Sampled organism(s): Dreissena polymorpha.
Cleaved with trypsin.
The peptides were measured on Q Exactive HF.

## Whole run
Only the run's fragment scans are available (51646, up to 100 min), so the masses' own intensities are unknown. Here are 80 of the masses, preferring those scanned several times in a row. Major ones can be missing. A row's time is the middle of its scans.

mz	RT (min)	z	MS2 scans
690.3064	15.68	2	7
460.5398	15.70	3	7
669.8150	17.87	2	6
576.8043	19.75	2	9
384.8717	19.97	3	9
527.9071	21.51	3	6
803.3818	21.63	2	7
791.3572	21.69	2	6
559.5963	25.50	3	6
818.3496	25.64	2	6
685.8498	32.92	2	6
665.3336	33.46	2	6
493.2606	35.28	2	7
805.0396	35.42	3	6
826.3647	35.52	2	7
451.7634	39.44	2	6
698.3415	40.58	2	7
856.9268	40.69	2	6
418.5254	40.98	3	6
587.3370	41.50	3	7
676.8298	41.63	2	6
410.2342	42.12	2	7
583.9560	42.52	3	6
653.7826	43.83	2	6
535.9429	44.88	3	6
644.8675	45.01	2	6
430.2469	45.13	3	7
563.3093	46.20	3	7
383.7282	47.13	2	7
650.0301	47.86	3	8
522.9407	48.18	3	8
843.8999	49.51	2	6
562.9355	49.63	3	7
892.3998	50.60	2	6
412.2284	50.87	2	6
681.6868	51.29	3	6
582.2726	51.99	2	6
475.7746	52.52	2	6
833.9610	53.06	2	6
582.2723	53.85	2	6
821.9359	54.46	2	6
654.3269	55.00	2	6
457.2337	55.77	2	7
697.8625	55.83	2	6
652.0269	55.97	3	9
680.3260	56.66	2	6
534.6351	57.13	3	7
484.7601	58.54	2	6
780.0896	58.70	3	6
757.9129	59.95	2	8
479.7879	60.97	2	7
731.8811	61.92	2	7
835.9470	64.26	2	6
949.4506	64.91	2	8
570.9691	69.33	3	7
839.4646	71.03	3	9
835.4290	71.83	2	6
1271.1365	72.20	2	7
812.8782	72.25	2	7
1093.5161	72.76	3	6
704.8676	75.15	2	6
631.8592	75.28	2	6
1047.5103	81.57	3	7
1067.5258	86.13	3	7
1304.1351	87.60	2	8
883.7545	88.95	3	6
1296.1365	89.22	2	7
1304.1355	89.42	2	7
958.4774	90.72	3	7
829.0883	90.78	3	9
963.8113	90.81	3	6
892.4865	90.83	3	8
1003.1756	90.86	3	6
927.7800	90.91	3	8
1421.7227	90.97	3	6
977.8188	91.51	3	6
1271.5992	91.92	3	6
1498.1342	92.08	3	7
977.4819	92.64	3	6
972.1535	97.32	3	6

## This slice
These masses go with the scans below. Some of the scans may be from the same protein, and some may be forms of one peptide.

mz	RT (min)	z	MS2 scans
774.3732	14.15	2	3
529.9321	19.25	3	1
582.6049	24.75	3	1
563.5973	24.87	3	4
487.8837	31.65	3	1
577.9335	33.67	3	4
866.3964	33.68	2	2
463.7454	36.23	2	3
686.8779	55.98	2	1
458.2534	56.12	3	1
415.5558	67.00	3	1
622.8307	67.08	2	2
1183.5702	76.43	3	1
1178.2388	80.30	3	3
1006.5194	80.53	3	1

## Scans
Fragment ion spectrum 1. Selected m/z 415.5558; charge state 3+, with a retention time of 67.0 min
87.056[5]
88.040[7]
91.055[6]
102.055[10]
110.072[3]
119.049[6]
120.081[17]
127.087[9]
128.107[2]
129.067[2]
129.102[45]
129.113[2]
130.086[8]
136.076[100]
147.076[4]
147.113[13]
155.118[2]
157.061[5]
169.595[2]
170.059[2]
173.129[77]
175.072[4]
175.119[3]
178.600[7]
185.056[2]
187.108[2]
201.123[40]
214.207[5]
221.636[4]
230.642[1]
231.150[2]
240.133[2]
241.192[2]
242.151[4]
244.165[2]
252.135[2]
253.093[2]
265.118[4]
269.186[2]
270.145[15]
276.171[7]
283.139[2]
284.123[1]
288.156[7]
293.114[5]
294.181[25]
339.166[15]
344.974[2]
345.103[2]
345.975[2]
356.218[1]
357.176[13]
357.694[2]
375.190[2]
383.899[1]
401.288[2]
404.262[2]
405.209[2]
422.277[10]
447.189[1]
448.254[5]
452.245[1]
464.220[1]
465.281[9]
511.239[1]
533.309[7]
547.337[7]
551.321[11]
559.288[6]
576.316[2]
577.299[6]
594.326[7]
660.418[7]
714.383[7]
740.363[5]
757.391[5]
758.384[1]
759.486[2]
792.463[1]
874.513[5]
Possible sequences: {"SLSSIYEK(carb)FK": 0.90}
Source protein: Vitellogenin domain-containing protein (DPMN_192633, A0A9D4BFA6)
Interpreted peaks: y1 = 147.113, y2 = 294.181, y3 = 465.281, y4 = 594.326, y5 = 757.391, b2 = 201.123, b3 = 288.156, b4 = 375.190, y1-H2O = 129.102, y1-NH3 = 130.086, y2-H2O = 276.171, y3-NH3 = 448.254, y4-H2O = 576.316, y4-NH3 = 577.299, y5-NH3 = 740.363, b3-H2O = 270.145, b4-H2O = 357.176, a2 = 173.129, int(SS-CO) = 147.076, int(SS-H2O) = 157.061, int(SS) = 175.072, int(YE-CO) = 265.118, int(YE) = 293.114, Imm-E = 102.055, Imm-F = 120.081, Imm-Y = 136.076

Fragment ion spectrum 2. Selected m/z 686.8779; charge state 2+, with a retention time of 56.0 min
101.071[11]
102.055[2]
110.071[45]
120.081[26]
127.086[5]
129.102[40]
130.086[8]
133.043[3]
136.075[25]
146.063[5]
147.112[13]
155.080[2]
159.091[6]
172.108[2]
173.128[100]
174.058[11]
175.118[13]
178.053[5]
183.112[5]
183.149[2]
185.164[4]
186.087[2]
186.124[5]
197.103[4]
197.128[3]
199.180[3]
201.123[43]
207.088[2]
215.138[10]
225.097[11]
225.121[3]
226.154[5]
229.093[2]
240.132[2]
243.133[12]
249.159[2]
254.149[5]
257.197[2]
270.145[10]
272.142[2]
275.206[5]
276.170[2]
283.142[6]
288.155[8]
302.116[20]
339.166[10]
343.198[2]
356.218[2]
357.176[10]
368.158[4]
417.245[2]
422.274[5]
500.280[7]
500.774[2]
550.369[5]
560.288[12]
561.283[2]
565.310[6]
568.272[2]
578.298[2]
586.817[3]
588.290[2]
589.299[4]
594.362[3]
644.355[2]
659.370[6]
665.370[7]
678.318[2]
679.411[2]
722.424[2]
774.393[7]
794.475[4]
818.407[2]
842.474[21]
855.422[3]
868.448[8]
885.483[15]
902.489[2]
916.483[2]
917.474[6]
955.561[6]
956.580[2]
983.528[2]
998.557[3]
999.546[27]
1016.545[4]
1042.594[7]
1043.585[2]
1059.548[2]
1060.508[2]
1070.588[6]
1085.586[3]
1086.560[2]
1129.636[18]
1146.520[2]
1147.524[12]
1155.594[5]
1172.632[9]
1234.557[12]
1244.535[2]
Possible sequences: unassigned

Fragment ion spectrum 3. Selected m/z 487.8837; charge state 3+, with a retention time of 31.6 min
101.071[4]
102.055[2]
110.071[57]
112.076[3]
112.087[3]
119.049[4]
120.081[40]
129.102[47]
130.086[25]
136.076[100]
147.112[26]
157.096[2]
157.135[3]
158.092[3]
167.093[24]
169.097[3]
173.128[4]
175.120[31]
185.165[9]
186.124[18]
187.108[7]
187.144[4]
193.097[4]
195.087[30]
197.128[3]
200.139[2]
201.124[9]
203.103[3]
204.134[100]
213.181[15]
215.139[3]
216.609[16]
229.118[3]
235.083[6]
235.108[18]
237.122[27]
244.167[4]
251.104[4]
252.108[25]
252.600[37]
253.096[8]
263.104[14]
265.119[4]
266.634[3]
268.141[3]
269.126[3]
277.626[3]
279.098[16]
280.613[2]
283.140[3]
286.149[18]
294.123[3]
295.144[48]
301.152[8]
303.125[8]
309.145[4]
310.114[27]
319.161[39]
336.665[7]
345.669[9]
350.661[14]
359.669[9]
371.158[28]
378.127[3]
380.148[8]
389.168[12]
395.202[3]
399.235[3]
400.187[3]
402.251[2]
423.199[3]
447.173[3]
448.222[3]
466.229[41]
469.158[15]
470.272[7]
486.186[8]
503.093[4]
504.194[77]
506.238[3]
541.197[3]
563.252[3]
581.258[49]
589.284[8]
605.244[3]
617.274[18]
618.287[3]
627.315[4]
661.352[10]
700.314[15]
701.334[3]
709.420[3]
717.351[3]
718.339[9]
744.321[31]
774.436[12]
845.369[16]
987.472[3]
Possible sequences: {"GH(cam)HDITYDFDGK": 0.70}
Source protein: Vitellogenin domain-containing protein (DPMN_192633, A0A9D4BFA6), if the peptide is right
Interpreted peaks: y1 = 147.112, y2 = 204.134, y3 = 319.161, y4 = 466.229, y5 = 581.258, y6 = 744.321, y7 = 845.369, b2 = 252.108, b3 = 389.168, b3^2 = 195.087, b4 = 504.194, b4^2 = 252.600, b5 = 617.274, b5^2 = 309.145, b6^2 = 359.669, y1-H2O = 129.102, y1-NH3 = 130.086, y2-H2O = 186.124, y2-NH3 = 187.108, y3-H2O = 301.152, y4-H2O = 448.222, y5-H2O = 563.252, b3-H2O = 371.158, b4-H2O = 486.186, b6-H2O = 700.314, b6-H2O^2 = 350.661, a5 = 589.284, int(IT-CO) = 187.144, int(IT-H2O) = 197.128, int(DI-CO) = 201.124, int(IT) = 215.139, int(DI) = 229.118, int(DF-CO) = 235.108, int(TY-CO) = 237.122, int(YD-CO) = 251.104, int(DF) = 263.104, int(TY) = 265.119, int(YD) = 279.098, int(DFD) = 378.127, int(H(cam)HD) = 447.173, Imm-H = 110.071, Imm-F = 120.081, Imm-Y = 136.076

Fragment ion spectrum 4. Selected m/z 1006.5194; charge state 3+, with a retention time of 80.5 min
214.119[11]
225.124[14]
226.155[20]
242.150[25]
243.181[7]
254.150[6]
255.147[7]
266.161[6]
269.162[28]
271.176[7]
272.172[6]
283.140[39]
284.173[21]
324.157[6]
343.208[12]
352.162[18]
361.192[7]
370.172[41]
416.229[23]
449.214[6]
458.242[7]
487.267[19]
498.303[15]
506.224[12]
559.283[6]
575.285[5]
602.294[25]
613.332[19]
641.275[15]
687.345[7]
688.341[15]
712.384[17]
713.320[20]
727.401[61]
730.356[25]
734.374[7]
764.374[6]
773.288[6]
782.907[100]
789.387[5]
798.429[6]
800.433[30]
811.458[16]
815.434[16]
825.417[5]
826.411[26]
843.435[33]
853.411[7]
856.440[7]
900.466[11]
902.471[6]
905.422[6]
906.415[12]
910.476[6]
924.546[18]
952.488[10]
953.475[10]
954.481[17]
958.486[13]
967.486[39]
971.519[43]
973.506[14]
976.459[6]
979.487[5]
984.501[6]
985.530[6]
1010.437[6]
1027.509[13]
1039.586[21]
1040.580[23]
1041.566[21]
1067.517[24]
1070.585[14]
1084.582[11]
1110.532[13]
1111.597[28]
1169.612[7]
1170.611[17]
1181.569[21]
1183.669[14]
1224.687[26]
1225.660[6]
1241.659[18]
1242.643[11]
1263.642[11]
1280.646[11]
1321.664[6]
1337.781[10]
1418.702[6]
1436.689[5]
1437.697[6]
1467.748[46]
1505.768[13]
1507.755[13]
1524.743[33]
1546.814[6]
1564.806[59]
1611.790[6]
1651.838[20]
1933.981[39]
Possible sequences: {"IQPK(carb)FADGAIPGQSPPEAMDIVVDLTHK": 0.90}
Source protein: Vitellogenin domain-containing protein (DPMN_192633, A0A9D4BFA6)
Interpreted peaks: y2 = 284.173, y4 = 498.303, y5 = 613.332, y7 = 811.458, y8 = 924.546, y9 = 1039.586, y10 = 1170.611, y11 = 1241.659, y13 = 1467.748, y13^2 = 734.374, y14 = 1564.806, y14^2 = 782.907, y15 = 1651.838, y15^2 = 826.411, y18 = 1933.981, y18^2 = 967.486, b2 = 242.150, b7 = 843.435, b8 = 900.466, b10 = 1084.582, y2-H2O = 266.161, y14-H2O = 1546.814, y18-H2O^2 = 958.486, b2-NH3 = 225.124, b7-H2O = 825.417, b9-H2O = 953.475, b9-NH3 = 954.481, b14-NH3 = 1436.689, b16-H2O^2 = 815.434, int(PGQ) = 283.140, int(PPE) = 324.157, int(PGQS) = 370.172, int(PK(carb)F) = 416.229, int(PK(carb)FA) = 487.267, int(PK(carb)FAD) = 602.294, b14-NH3 13C = 1437.697

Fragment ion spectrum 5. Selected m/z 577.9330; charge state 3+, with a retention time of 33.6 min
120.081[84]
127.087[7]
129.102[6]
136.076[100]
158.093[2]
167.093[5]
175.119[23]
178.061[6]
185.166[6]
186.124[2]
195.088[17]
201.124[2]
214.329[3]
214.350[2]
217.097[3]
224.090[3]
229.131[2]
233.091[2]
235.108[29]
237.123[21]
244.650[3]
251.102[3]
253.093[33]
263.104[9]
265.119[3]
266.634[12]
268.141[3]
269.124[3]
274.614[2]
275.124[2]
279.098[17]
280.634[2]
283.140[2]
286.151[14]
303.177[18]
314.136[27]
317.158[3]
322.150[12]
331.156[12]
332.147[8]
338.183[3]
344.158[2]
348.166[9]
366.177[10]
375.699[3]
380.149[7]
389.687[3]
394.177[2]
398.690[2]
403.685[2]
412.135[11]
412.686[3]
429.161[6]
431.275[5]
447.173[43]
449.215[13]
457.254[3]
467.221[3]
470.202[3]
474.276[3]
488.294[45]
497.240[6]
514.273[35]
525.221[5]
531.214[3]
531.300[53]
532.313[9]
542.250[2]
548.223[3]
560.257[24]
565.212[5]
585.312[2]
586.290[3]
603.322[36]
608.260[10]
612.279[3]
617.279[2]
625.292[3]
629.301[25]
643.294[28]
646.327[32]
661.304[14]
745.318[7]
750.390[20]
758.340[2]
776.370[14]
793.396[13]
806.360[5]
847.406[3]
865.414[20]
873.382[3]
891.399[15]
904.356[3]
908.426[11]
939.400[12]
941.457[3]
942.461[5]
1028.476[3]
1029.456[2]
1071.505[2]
Possible sequences: {"GHHDITYDFDGK(carb)QR": 0.90}
Source protein: Vitellogenin domain-containing protein (DPMN_192633, A0A9D4BFA6)
Interpreted peaks: y1 = 175.119, y2 = 303.177, y3 = 474.276, y4 = 531.300, y5 = 646.327, y6 = 793.396, y7 = 908.426, b2 = 195.088, b3 = 332.147, b4 = 447.173, b4^2 = 224.090, b5 = 560.257, b5^2 = 280.634, b6 = 661.304, b6^2 = 331.156, b7^2 = 412.686, b8 = 939.400, b8^2 = 470.202, y1-NH3 = 158.093, y2-NH3 = 286.151, y3-NH3 = 457.254, y3-NH3^2 = 229.131, y4-NH3 = 514.273, y5-NH3 = 629.301, y6-NH3 = 776.370, y7-NH3 = 891.399, b3-H2O = 314.136, b4-H2O = 429.161, b5-H2O = 542.250, b6-H2O = 643.294, b6-H2O^2 = 322.150, b7-H2O = 806.360, b7-H2O^2 = 403.685, a2 = 167.093, int(DF-CO) = 235.108, int(TY-CO) = 237.123, int(YD-CO) = 251.102, int(HD) = 253.093, int(DF) = 263.104, int(TY) = 265.119, int(HH) = 275.124, int(YD) = 279.098, int(DGK(carb)) = 344.158, int(HDI) = 366.177, Imm-F = 120.081, Imm-Y = 136.076

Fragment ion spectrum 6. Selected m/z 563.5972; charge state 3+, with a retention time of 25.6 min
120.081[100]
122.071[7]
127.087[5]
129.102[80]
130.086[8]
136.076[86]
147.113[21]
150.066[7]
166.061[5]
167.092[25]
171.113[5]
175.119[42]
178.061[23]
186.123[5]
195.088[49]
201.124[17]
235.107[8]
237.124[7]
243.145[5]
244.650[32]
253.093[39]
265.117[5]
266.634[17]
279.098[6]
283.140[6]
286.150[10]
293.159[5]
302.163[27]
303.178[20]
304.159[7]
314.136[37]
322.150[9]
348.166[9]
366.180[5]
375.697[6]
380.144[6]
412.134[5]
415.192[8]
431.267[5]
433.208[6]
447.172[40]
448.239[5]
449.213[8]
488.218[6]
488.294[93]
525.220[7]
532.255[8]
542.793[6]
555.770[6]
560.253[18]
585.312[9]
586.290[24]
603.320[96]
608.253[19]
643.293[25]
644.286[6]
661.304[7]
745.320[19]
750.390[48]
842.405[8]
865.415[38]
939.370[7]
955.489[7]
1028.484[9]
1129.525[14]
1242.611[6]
Against scan 5, the neutral mass is about 43.01 Da lighter. Shared peaks include that scan's b2, b4, b5, b6, y1 and y2. Shifted by that mass: that scan's y4 to 488.294, y5 to 603.320, y6 to 750.390, y7 to 865.415.
Possible sequences: {"GHHDITYDFDGKQR": 0.99}
Source protein: Vitellogenin domain-containing protein (DPMN_192633, A0A9D4BFA6)
Interpreted peaks: y1 = 175.119, y2 = 303.178, y4 = 488.294, y4^2 = 244.650, y5 = 603.320, y5^2 = 302.163, y6 = 750.390, y6^2 = 375.697, y7 = 865.415, y7^2 = 433.208, y8 = 1028.484, y9 = 1129.525, y10 = 1242.611, b2 = 195.088, b4 = 447.172, b5 = 560.253, b6 = 661.304, y2-NH3 = 286.150, y5-H2O = 585.312, y5-NH3 = 586.290, y5-H2O^2 = 293.159, b3-H2O = 314.136, b6-H2O = 643.293, b6-H2O^2 = 322.150, a2 = 167.092, int(GK) = 186.123, int(TY-CO) = 237.124, int(HD) = 253.093, int(TY) = 265.117, int(YD) = 279.098, int(TYD) = 380.144, Imm-F = 120.081, Imm-Y = 136.076

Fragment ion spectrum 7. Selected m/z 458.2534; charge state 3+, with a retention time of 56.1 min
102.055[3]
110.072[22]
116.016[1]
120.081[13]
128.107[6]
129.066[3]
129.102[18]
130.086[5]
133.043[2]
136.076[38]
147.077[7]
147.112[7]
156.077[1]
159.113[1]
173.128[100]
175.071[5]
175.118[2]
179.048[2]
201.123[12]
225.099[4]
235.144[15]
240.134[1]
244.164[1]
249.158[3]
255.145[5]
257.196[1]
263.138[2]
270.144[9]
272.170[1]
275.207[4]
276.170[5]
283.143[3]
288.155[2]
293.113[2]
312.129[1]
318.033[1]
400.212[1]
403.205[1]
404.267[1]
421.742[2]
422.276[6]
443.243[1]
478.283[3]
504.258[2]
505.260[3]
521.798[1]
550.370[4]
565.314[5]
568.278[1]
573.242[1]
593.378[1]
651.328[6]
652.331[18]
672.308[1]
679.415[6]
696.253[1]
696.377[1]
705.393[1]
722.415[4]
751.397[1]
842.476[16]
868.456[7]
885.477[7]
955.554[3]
Possible sequences: {"SLSSIYEK(carb)FKK": 0.35, "(carb)-SLSSIYEKFKK": 0.25}
The fragments leave the site open.
Source protein: Vitellogenin domain-containing protein (DPMN_192633, A0A9D4BFA6), if the peptide is right
Interpreted peaks for the leading candidate: y1 = 147.112, y2 = 275.207, y3 = 422.276, y4 = 593.378, y5 = 722.415, y6 = 885.477, y6^2 = 443.243, b2 = 201.123, b3 = 288.155, b6 = 651.328, y1-H2O = 129.102, y1-NH3 = 130.086, y2-H2O = 257.196, y3-H2O = 404.267, y5-NH3 = 705.393, y6-NH3 = 868.456, b3-H2O = 270.144, a2 = 173.128, int(SS-CO) = 147.077, int(SS) = 175.071, int(FK) = 276.170, int(YE) = 293.113, Imm-E = 102.055, Imm-F = 120.081, Imm-Y = 136.076

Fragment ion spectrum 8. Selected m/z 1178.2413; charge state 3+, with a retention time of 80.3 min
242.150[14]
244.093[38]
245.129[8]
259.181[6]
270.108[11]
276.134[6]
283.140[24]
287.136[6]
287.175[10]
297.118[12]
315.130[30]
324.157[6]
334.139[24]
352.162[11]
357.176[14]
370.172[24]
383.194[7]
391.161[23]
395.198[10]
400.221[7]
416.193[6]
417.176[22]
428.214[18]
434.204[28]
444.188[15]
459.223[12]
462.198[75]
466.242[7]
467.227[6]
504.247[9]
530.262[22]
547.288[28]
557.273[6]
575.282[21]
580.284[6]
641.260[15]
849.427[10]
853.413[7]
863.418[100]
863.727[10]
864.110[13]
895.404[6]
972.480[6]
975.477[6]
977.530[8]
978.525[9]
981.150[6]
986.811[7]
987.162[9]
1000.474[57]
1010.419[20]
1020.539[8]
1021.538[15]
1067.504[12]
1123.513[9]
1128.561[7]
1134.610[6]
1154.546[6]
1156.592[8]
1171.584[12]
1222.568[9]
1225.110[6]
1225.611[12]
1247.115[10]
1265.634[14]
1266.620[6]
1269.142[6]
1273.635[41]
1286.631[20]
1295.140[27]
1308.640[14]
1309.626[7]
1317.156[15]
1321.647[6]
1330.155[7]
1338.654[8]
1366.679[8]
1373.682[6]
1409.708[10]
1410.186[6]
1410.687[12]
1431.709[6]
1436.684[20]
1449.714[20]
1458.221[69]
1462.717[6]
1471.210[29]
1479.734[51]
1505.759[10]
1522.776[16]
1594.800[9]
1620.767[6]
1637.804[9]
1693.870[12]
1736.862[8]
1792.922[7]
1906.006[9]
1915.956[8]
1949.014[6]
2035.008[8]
Possible sequences: not identified

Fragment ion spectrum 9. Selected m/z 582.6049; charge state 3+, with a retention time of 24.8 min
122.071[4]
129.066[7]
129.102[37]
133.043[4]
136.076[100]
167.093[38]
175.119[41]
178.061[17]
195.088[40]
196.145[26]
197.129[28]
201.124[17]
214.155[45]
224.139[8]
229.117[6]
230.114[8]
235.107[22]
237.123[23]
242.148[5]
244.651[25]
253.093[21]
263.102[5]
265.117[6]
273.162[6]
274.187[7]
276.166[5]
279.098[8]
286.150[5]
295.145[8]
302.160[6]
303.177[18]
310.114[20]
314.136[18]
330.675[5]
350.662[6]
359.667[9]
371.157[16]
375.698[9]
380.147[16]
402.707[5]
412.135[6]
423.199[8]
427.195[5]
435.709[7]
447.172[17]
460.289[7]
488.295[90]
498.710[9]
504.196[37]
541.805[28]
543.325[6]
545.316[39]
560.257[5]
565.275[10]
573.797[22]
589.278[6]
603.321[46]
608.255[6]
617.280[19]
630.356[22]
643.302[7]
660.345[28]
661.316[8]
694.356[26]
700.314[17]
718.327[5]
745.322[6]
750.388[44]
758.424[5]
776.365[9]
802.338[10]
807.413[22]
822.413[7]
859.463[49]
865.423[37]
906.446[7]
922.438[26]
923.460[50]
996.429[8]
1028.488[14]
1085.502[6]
Compared with scan 6, this peptide measures about 57.02 Da heavier. Recurring here: that scan's y4, y4^2, y5, y5^2, y6, y6^2, y7 and y8. Shifted by that mass: that scan's b4 to 504.196, b5 to 617.280, b6 to 718.327.
Possible sequences: {"GHH(cam)DITYDFDGKQR": 0.70}
Source protein: Vitellogenin domain-containing protein (DPMN_192633, A0A9D4BFA6), if the peptide is right
Interpreted peaks: y1 = 175.119, y2 = 303.177, y4 = 488.295, y4^2 = 244.651, y5 = 603.321, y5^2 = 302.160, y6 = 750.388, y6^2 = 375.698, y7 = 865.423, y8 = 1028.488, y9^2 = 565.275, y12^2 = 776.365, b2 = 195.088, b4 = 504.196, b5 = 617.280, b6 = 718.327, b6^2 = 359.667, b8 = 996.429, b8^2 = 498.710, y2-NH3 = 286.150, b3-H2O = 371.157, b6-H2O = 700.314, b6-H2O^2 = 350.662, a2 = 167.093, int(DI-CO) = 201.124, int(DI) = 229.117, int(DF-CO) = 235.107, int(TY-CO) = 237.123, int(DF) = 263.102, int(TY) = 265.117, int(YD) = 279.098, int(H(cam)D) = 310.114, int(TYD) = 380.147, int(H(cam)DI) = 423.199, int(HH(cam)D) = 447.172, int(HH(cam)DI) = 560.257, Imm-Y = 136.076

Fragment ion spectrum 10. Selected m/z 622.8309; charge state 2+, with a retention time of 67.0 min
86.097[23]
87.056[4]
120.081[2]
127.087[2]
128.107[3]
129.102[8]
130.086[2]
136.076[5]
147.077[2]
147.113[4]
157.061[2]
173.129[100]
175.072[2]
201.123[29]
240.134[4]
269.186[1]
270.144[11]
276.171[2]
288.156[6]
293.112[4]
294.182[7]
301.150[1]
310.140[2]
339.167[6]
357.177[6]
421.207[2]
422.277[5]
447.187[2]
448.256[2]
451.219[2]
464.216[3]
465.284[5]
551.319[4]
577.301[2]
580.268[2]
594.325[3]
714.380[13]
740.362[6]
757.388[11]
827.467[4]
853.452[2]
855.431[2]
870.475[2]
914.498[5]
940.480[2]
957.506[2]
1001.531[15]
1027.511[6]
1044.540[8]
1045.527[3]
Same neutral mass as scan 1, in a different charge state and at about the same time. Recurring here: scan 1's b2, b3, y1, y2, y3, y4 and y5.
Possible sequences: {"SLSSIYEK(carb)FK": 0.90}
Source protein: Vitellogenin domain-containing protein (DPMN_192633, A0A9D4BFA6)
Interpreted peaks: y1 = 147.113, y2 = 294.182, y3 = 465.284, y4 = 594.325, y5 = 757.388, y6 = 870.475, y7 = 957.506, y8 = 1044.540, b2 = 201.123, b3 = 288.156, y1-H2O = 129.102, y1-NH3 = 130.086, y2-H2O = 276.171, y3-NH3 = 448.256, y4-NH3 = 577.301, y5-NH3 = 740.362, y6-NH3 = 853.452, y7-NH3 = 940.480, y8-NH3 = 1027.511, b3-H2O = 270.144, b4-H2O = 357.177, a2 = 173.129, int(SS-CO) = 147.077, int(SS-H2O) = 157.061, int(SS) = 175.072, int(YE) = 293.112, int(EK(carb)) = 301.150, int(SSIY) = 451.219, int(YEK(carb)) = 464.216, Imm-L/I = 86.097, Imm-F = 120.081, Imm-Y = 136.076

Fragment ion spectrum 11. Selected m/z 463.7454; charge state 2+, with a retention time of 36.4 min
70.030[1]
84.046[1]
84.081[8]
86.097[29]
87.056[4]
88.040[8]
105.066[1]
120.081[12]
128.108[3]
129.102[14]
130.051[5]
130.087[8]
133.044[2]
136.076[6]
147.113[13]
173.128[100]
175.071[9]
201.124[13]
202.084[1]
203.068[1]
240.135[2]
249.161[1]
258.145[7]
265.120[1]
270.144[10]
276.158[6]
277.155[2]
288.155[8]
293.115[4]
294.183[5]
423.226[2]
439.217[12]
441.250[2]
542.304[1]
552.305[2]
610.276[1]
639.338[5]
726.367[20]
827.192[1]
Relative to scan 1, the neutral mass is about 318.17 Da lighter. Recurring here: scan 1's b2, b3 and y1. Moved by the same mass: scan 1's y4 to 276.158 (y2 here), y5 to 439.217 (y3 here).
Possible sequences: {"SLSSIYEK": 0.99}
Source protein: Vitellogenin domain-containing protein (DPMN_192633, A0A9D4BFA6)
Interpreted peaks: y1 = 147.113, y2 = 276.158, y3 = 439.217, y4 = 552.305, y5 = 639.338, y6 = 726.367, b2 = 201.124, b3 = 288.155, y1-H2O = 129.102, y1-NH3 = 130.087, y2-H2O = 258.145, b3-H2O = 270.144, a2 = 173.128, int(SS) = 175.071, int(IY-CO) = 249.161, int(YE-CO) = 265.120, int(IY) = 277.155, int(YE) = 293.115, Imm-E-H2O = 84.046, Imm-K-NH3 = 84.081, Imm-L/I = 86.097, Imm-Y = 136.076

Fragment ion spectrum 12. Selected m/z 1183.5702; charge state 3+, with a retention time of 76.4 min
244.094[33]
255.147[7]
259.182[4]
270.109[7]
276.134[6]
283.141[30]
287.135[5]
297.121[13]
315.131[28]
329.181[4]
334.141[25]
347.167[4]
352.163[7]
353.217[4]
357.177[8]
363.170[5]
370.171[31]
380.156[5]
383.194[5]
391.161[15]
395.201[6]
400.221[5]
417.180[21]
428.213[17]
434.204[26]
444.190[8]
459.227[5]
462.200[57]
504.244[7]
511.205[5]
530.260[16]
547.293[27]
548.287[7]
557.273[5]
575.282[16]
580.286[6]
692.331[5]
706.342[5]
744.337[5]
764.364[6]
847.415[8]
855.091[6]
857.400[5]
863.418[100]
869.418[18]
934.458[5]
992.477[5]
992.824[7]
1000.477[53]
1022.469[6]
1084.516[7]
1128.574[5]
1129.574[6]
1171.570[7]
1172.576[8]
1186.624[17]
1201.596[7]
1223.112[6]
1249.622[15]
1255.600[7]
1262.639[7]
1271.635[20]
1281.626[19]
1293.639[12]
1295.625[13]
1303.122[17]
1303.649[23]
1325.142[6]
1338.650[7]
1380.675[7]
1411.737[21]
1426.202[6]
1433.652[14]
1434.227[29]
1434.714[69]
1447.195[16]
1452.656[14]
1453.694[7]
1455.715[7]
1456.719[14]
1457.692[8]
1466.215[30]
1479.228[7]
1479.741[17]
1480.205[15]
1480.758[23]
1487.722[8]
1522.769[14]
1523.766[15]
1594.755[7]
Possible sequences: no peptide assigned

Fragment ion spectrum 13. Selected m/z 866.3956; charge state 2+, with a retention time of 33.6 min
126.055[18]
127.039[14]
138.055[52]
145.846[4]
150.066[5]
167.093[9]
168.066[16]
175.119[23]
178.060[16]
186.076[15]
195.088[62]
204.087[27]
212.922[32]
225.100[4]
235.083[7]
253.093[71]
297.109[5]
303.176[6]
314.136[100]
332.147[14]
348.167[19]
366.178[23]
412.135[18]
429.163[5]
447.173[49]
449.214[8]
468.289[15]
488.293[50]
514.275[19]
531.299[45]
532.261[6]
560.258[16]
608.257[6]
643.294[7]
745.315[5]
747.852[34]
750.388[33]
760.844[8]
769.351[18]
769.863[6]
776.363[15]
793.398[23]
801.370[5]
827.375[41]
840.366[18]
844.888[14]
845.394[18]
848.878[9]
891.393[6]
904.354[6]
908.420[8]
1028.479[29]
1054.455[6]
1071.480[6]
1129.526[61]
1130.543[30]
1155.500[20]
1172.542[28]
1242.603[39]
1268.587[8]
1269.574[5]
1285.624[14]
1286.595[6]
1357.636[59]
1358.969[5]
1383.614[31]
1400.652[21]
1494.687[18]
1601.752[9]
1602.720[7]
Same neutral mass as scan 5, at another charge and at about the same time. Recurring here: that scan's b3, b4, b5, y1, y2, y4, y6 and y7.
Possible sequences: {"GHHDITYDFDGK(carb)QR": 0.70}
Source protein: Vitellogenin domain-containing protein (DPMN_192633, A0A9D4BFA6), if the peptide is right
Interpreted peaks: y1 = 175.119, y2 = 303.176, y4 = 531.299, y6 = 793.398, y7 = 908.420, y8 = 1071.480, y9 = 1172.542, y10 = 1285.624, y11 = 1400.652, y12^2 = 769.351, b2 = 195.088, b3 = 332.147, b4 = 447.173, b5 = 560.258, y4-NH3 = 514.275, y6-NH3 = 776.363, y7-NH3 = 891.393, y8-NH3 = 1054.455, y9-NH3 = 1155.500, y10-NH3 = 1268.587, y11-NH3 = 1383.614, y12-NH3^2 = 760.844, b3-H2O = 314.136, b4-H2O = 429.163, b6-H2O = 643.294, a2 = 167.093, a5 = 532.261, int(HDI) = 366.178

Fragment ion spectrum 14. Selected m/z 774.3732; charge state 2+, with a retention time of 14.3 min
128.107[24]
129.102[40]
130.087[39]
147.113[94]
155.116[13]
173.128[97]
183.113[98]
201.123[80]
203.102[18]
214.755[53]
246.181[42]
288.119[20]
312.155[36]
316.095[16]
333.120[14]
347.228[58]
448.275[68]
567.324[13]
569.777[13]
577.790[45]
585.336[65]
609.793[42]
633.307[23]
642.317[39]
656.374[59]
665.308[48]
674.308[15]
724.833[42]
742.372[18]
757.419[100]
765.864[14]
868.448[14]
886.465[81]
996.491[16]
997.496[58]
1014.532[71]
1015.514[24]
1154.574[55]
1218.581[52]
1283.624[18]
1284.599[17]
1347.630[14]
Possible sequences: {"VTEGM(ox)QQ(deam)TAHTTVK": 0.98}
Source protein: Vitellogenin domain-containing protein (DPMN_192633, A0A9D4BFA6)
Interpreted peaks: y1 = 147.113, y2 = 246.181, y3 = 347.228, y4 = 448.275, y5 = 585.336, y6 = 656.374, y7 = 757.419, y8 = 886.465, y9 = 1014.532, y11 = 1218.581, y11^2 = 609.793, y12 = 1347.630, y12^2 = 674.308, y13^2 = 724.833, b2 = 201.123, y1-H2O = 129.102, y1-NH3 = 130.087, y5-H2O = 567.324, y8-H2O = 868.448, y9-NH3 = 997.496, y11-CH4SO = 1154.574, y11-CH4SO^2 = 577.790, y12-CH4SO = 1283.624, y12-CH4SO^2 = 642.317, y12-H2O^2 = 665.308, b2-H2O = 183.113, b3-H2O = 312.155, a2 = 173.128, precursor-CH4SO^2 = 742.372, precursor-NH3^2 = 765.864, int(TT) = 203.102, int(TEG) = 288.119, int(GM(ox)Q) = 333.120

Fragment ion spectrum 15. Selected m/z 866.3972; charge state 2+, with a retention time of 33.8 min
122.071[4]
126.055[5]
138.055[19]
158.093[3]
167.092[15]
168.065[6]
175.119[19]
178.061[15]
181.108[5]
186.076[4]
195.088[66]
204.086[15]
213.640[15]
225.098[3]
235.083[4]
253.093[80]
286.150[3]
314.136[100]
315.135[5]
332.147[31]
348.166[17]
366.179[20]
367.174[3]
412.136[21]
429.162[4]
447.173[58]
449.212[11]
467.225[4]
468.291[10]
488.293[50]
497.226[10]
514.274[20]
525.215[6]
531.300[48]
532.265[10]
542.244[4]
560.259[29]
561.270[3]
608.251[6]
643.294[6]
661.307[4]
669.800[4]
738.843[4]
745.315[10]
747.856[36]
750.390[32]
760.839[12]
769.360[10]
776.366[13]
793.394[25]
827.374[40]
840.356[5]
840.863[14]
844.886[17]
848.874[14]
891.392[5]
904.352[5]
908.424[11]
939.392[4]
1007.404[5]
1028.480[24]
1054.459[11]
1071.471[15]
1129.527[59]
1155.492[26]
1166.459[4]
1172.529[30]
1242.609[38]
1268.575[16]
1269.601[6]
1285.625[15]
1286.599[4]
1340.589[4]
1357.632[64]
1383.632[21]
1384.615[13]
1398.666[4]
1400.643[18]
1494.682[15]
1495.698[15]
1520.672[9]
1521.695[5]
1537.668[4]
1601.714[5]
Same neutral mass as scan 5, in a different charge state and at about the same time. Shared peaks include that scan's b4, b5, b6, b8, y1, y4, y6 and y7.
Possible sequences: {"GHHDITYDFDGK(carb)QR": 0.85}
Source protein: Vitellogenin domain-containing protein (DPMN_192633, A0A9D4BFA6)
Interpreted peaks: y1 = 175.119, y4 = 531.300, y6 = 793.394, y7 = 908.424, y9 = 1172.529, y10 = 1285.625, y11 = 1400.643, y12^2 = 769.360, b2 = 195.088, b3 = 332.147, b4 = 447.173, b5 = 560.259, b6 = 661.307, b8 = 939.392, y1-NH3 = 158.093, y2-NH3 = 286.150, y4-NH3 = 514.274, y6-NH3 = 776.366, y7-NH3 = 891.392, y8-NH3 = 1054.459, y10-NH3 = 1268.575, y11-NH3 = 1383.632, y12-NH3 = 1520.672, y12-NH3^2 = 760.839, b3-H2O = 314.136, b4-H2O = 429.162, b5-H2O = 542.244, b6-H2O = 643.294, a2 = 167.092, a5 = 532.265, int(HD-CO) = 225.098, int(HD) = 253.093, int(HDI) = 366.179, int(HDIT) = 467.225

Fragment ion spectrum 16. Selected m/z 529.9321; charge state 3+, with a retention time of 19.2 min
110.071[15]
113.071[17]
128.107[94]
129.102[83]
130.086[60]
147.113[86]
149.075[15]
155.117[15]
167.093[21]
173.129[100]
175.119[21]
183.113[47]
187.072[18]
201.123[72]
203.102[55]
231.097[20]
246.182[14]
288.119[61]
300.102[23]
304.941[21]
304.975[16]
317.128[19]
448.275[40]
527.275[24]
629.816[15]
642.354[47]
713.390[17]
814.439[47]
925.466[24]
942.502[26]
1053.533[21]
Compared with scan 14, the neutral mass is about 40.04 Da heavier. The peaks in common include that scan's b2, y1, y2 and y4. Shifted by that mass, divided by the ion's charge: that scan's y11^2 to 629.816.
Possible sequences: {"VTEGMQQTAH(cam)TTVK": 0.90}
Source protein: Vitellogenin domain-containing protein (DPMN_192633, A0A9D4BFA6)
Interpreted peaks: y1 = 147.113, y2 = 246.182, y4 = 448.275, y5 = 642.354, y6 = 713.390, y7 = 814.439, y8 = 942.502, y11^2 = 629.816, b2 = 201.123, y1-H2O = 129.102, y1-NH3 = 130.086, y8-NH3 = 925.466, y9-NH3 = 1053.533, y9-NH3^2 = 527.275, b2-H2O = 183.113, a2 = 173.129, int(EG) = 187.072, int(TT) = 203.102, int(TE) = 231.097, int(TEG) = 288.119, int(GMQ) = 317.128, Imm-H = 110.071

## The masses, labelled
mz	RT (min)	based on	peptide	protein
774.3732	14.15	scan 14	VTEGM(ox)QQ(deam)TAHTTVK	Vitellogenin domain-containing protein (A0A9D4BFA6)
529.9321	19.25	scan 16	VTEGMQQTAH(cam)TTVK	Vitellogenin domain-containing protein (A0A9D4BFA6)
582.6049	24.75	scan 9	GHH(cam)DITYDFDGKQR (uncertain)	Vitellogenin domain-containing protein (A0A9D4BFA6), if the peptide is right
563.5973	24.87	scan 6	GHHDITYDFDGKQR	Vitellogenin domain-containing protein (A0A9D4BFA6)
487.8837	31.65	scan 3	GH(cam)HDITYDFDGK (uncertain)	Vitellogenin domain-containing protein (A0A9D4BFA6), if the peptide is right
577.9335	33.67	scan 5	GHHDITYDFDGK(carb)QR	Vitellogenin domain-containing protein (A0A9D4BFA6)
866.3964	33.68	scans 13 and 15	GHHDITYDFDGK(carb)QR	Vitellogenin domain-containing protein (A0A9D4BFA6)
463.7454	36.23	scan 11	SLSSIYEK	Vitellogenin domain-containing protein (A0A9D4BFA6)
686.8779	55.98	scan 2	unknown	-
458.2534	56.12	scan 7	SLSSIYEK(carb)FKK (only a guess)	Vitellogenin domain-containing protein (A0A9D4BFA6), if the peptide is right
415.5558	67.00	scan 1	SLSSIYEK(carb)FK	Vitellogenin domain-containing protein (A0A9D4BFA6)
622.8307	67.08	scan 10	SLSSIYEK(carb)FK	Vitellogenin domain-containing protein (A0A9D4BFA6)
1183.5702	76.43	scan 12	unknown	-
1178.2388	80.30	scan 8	unknown	-
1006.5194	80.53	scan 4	IQPK(carb)FADGAIPGQSPPEAMDIVVDLTHK	Vitellogenin domain-containing protein (A0A9D4BFA6)

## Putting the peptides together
- Scans 1, 4, 5, 6, 10, 11, 14, 15 and 16: 5 peptides of Vitellogenin domain-containing protein (DPMN_192633, A0A9D4BFA6). These scans cover residues 1264-1277, 1299-1312, 1379-1388 and 1453-1480 of its 1555 residues. Scans 3, 7, 9 and 13 may belong here too.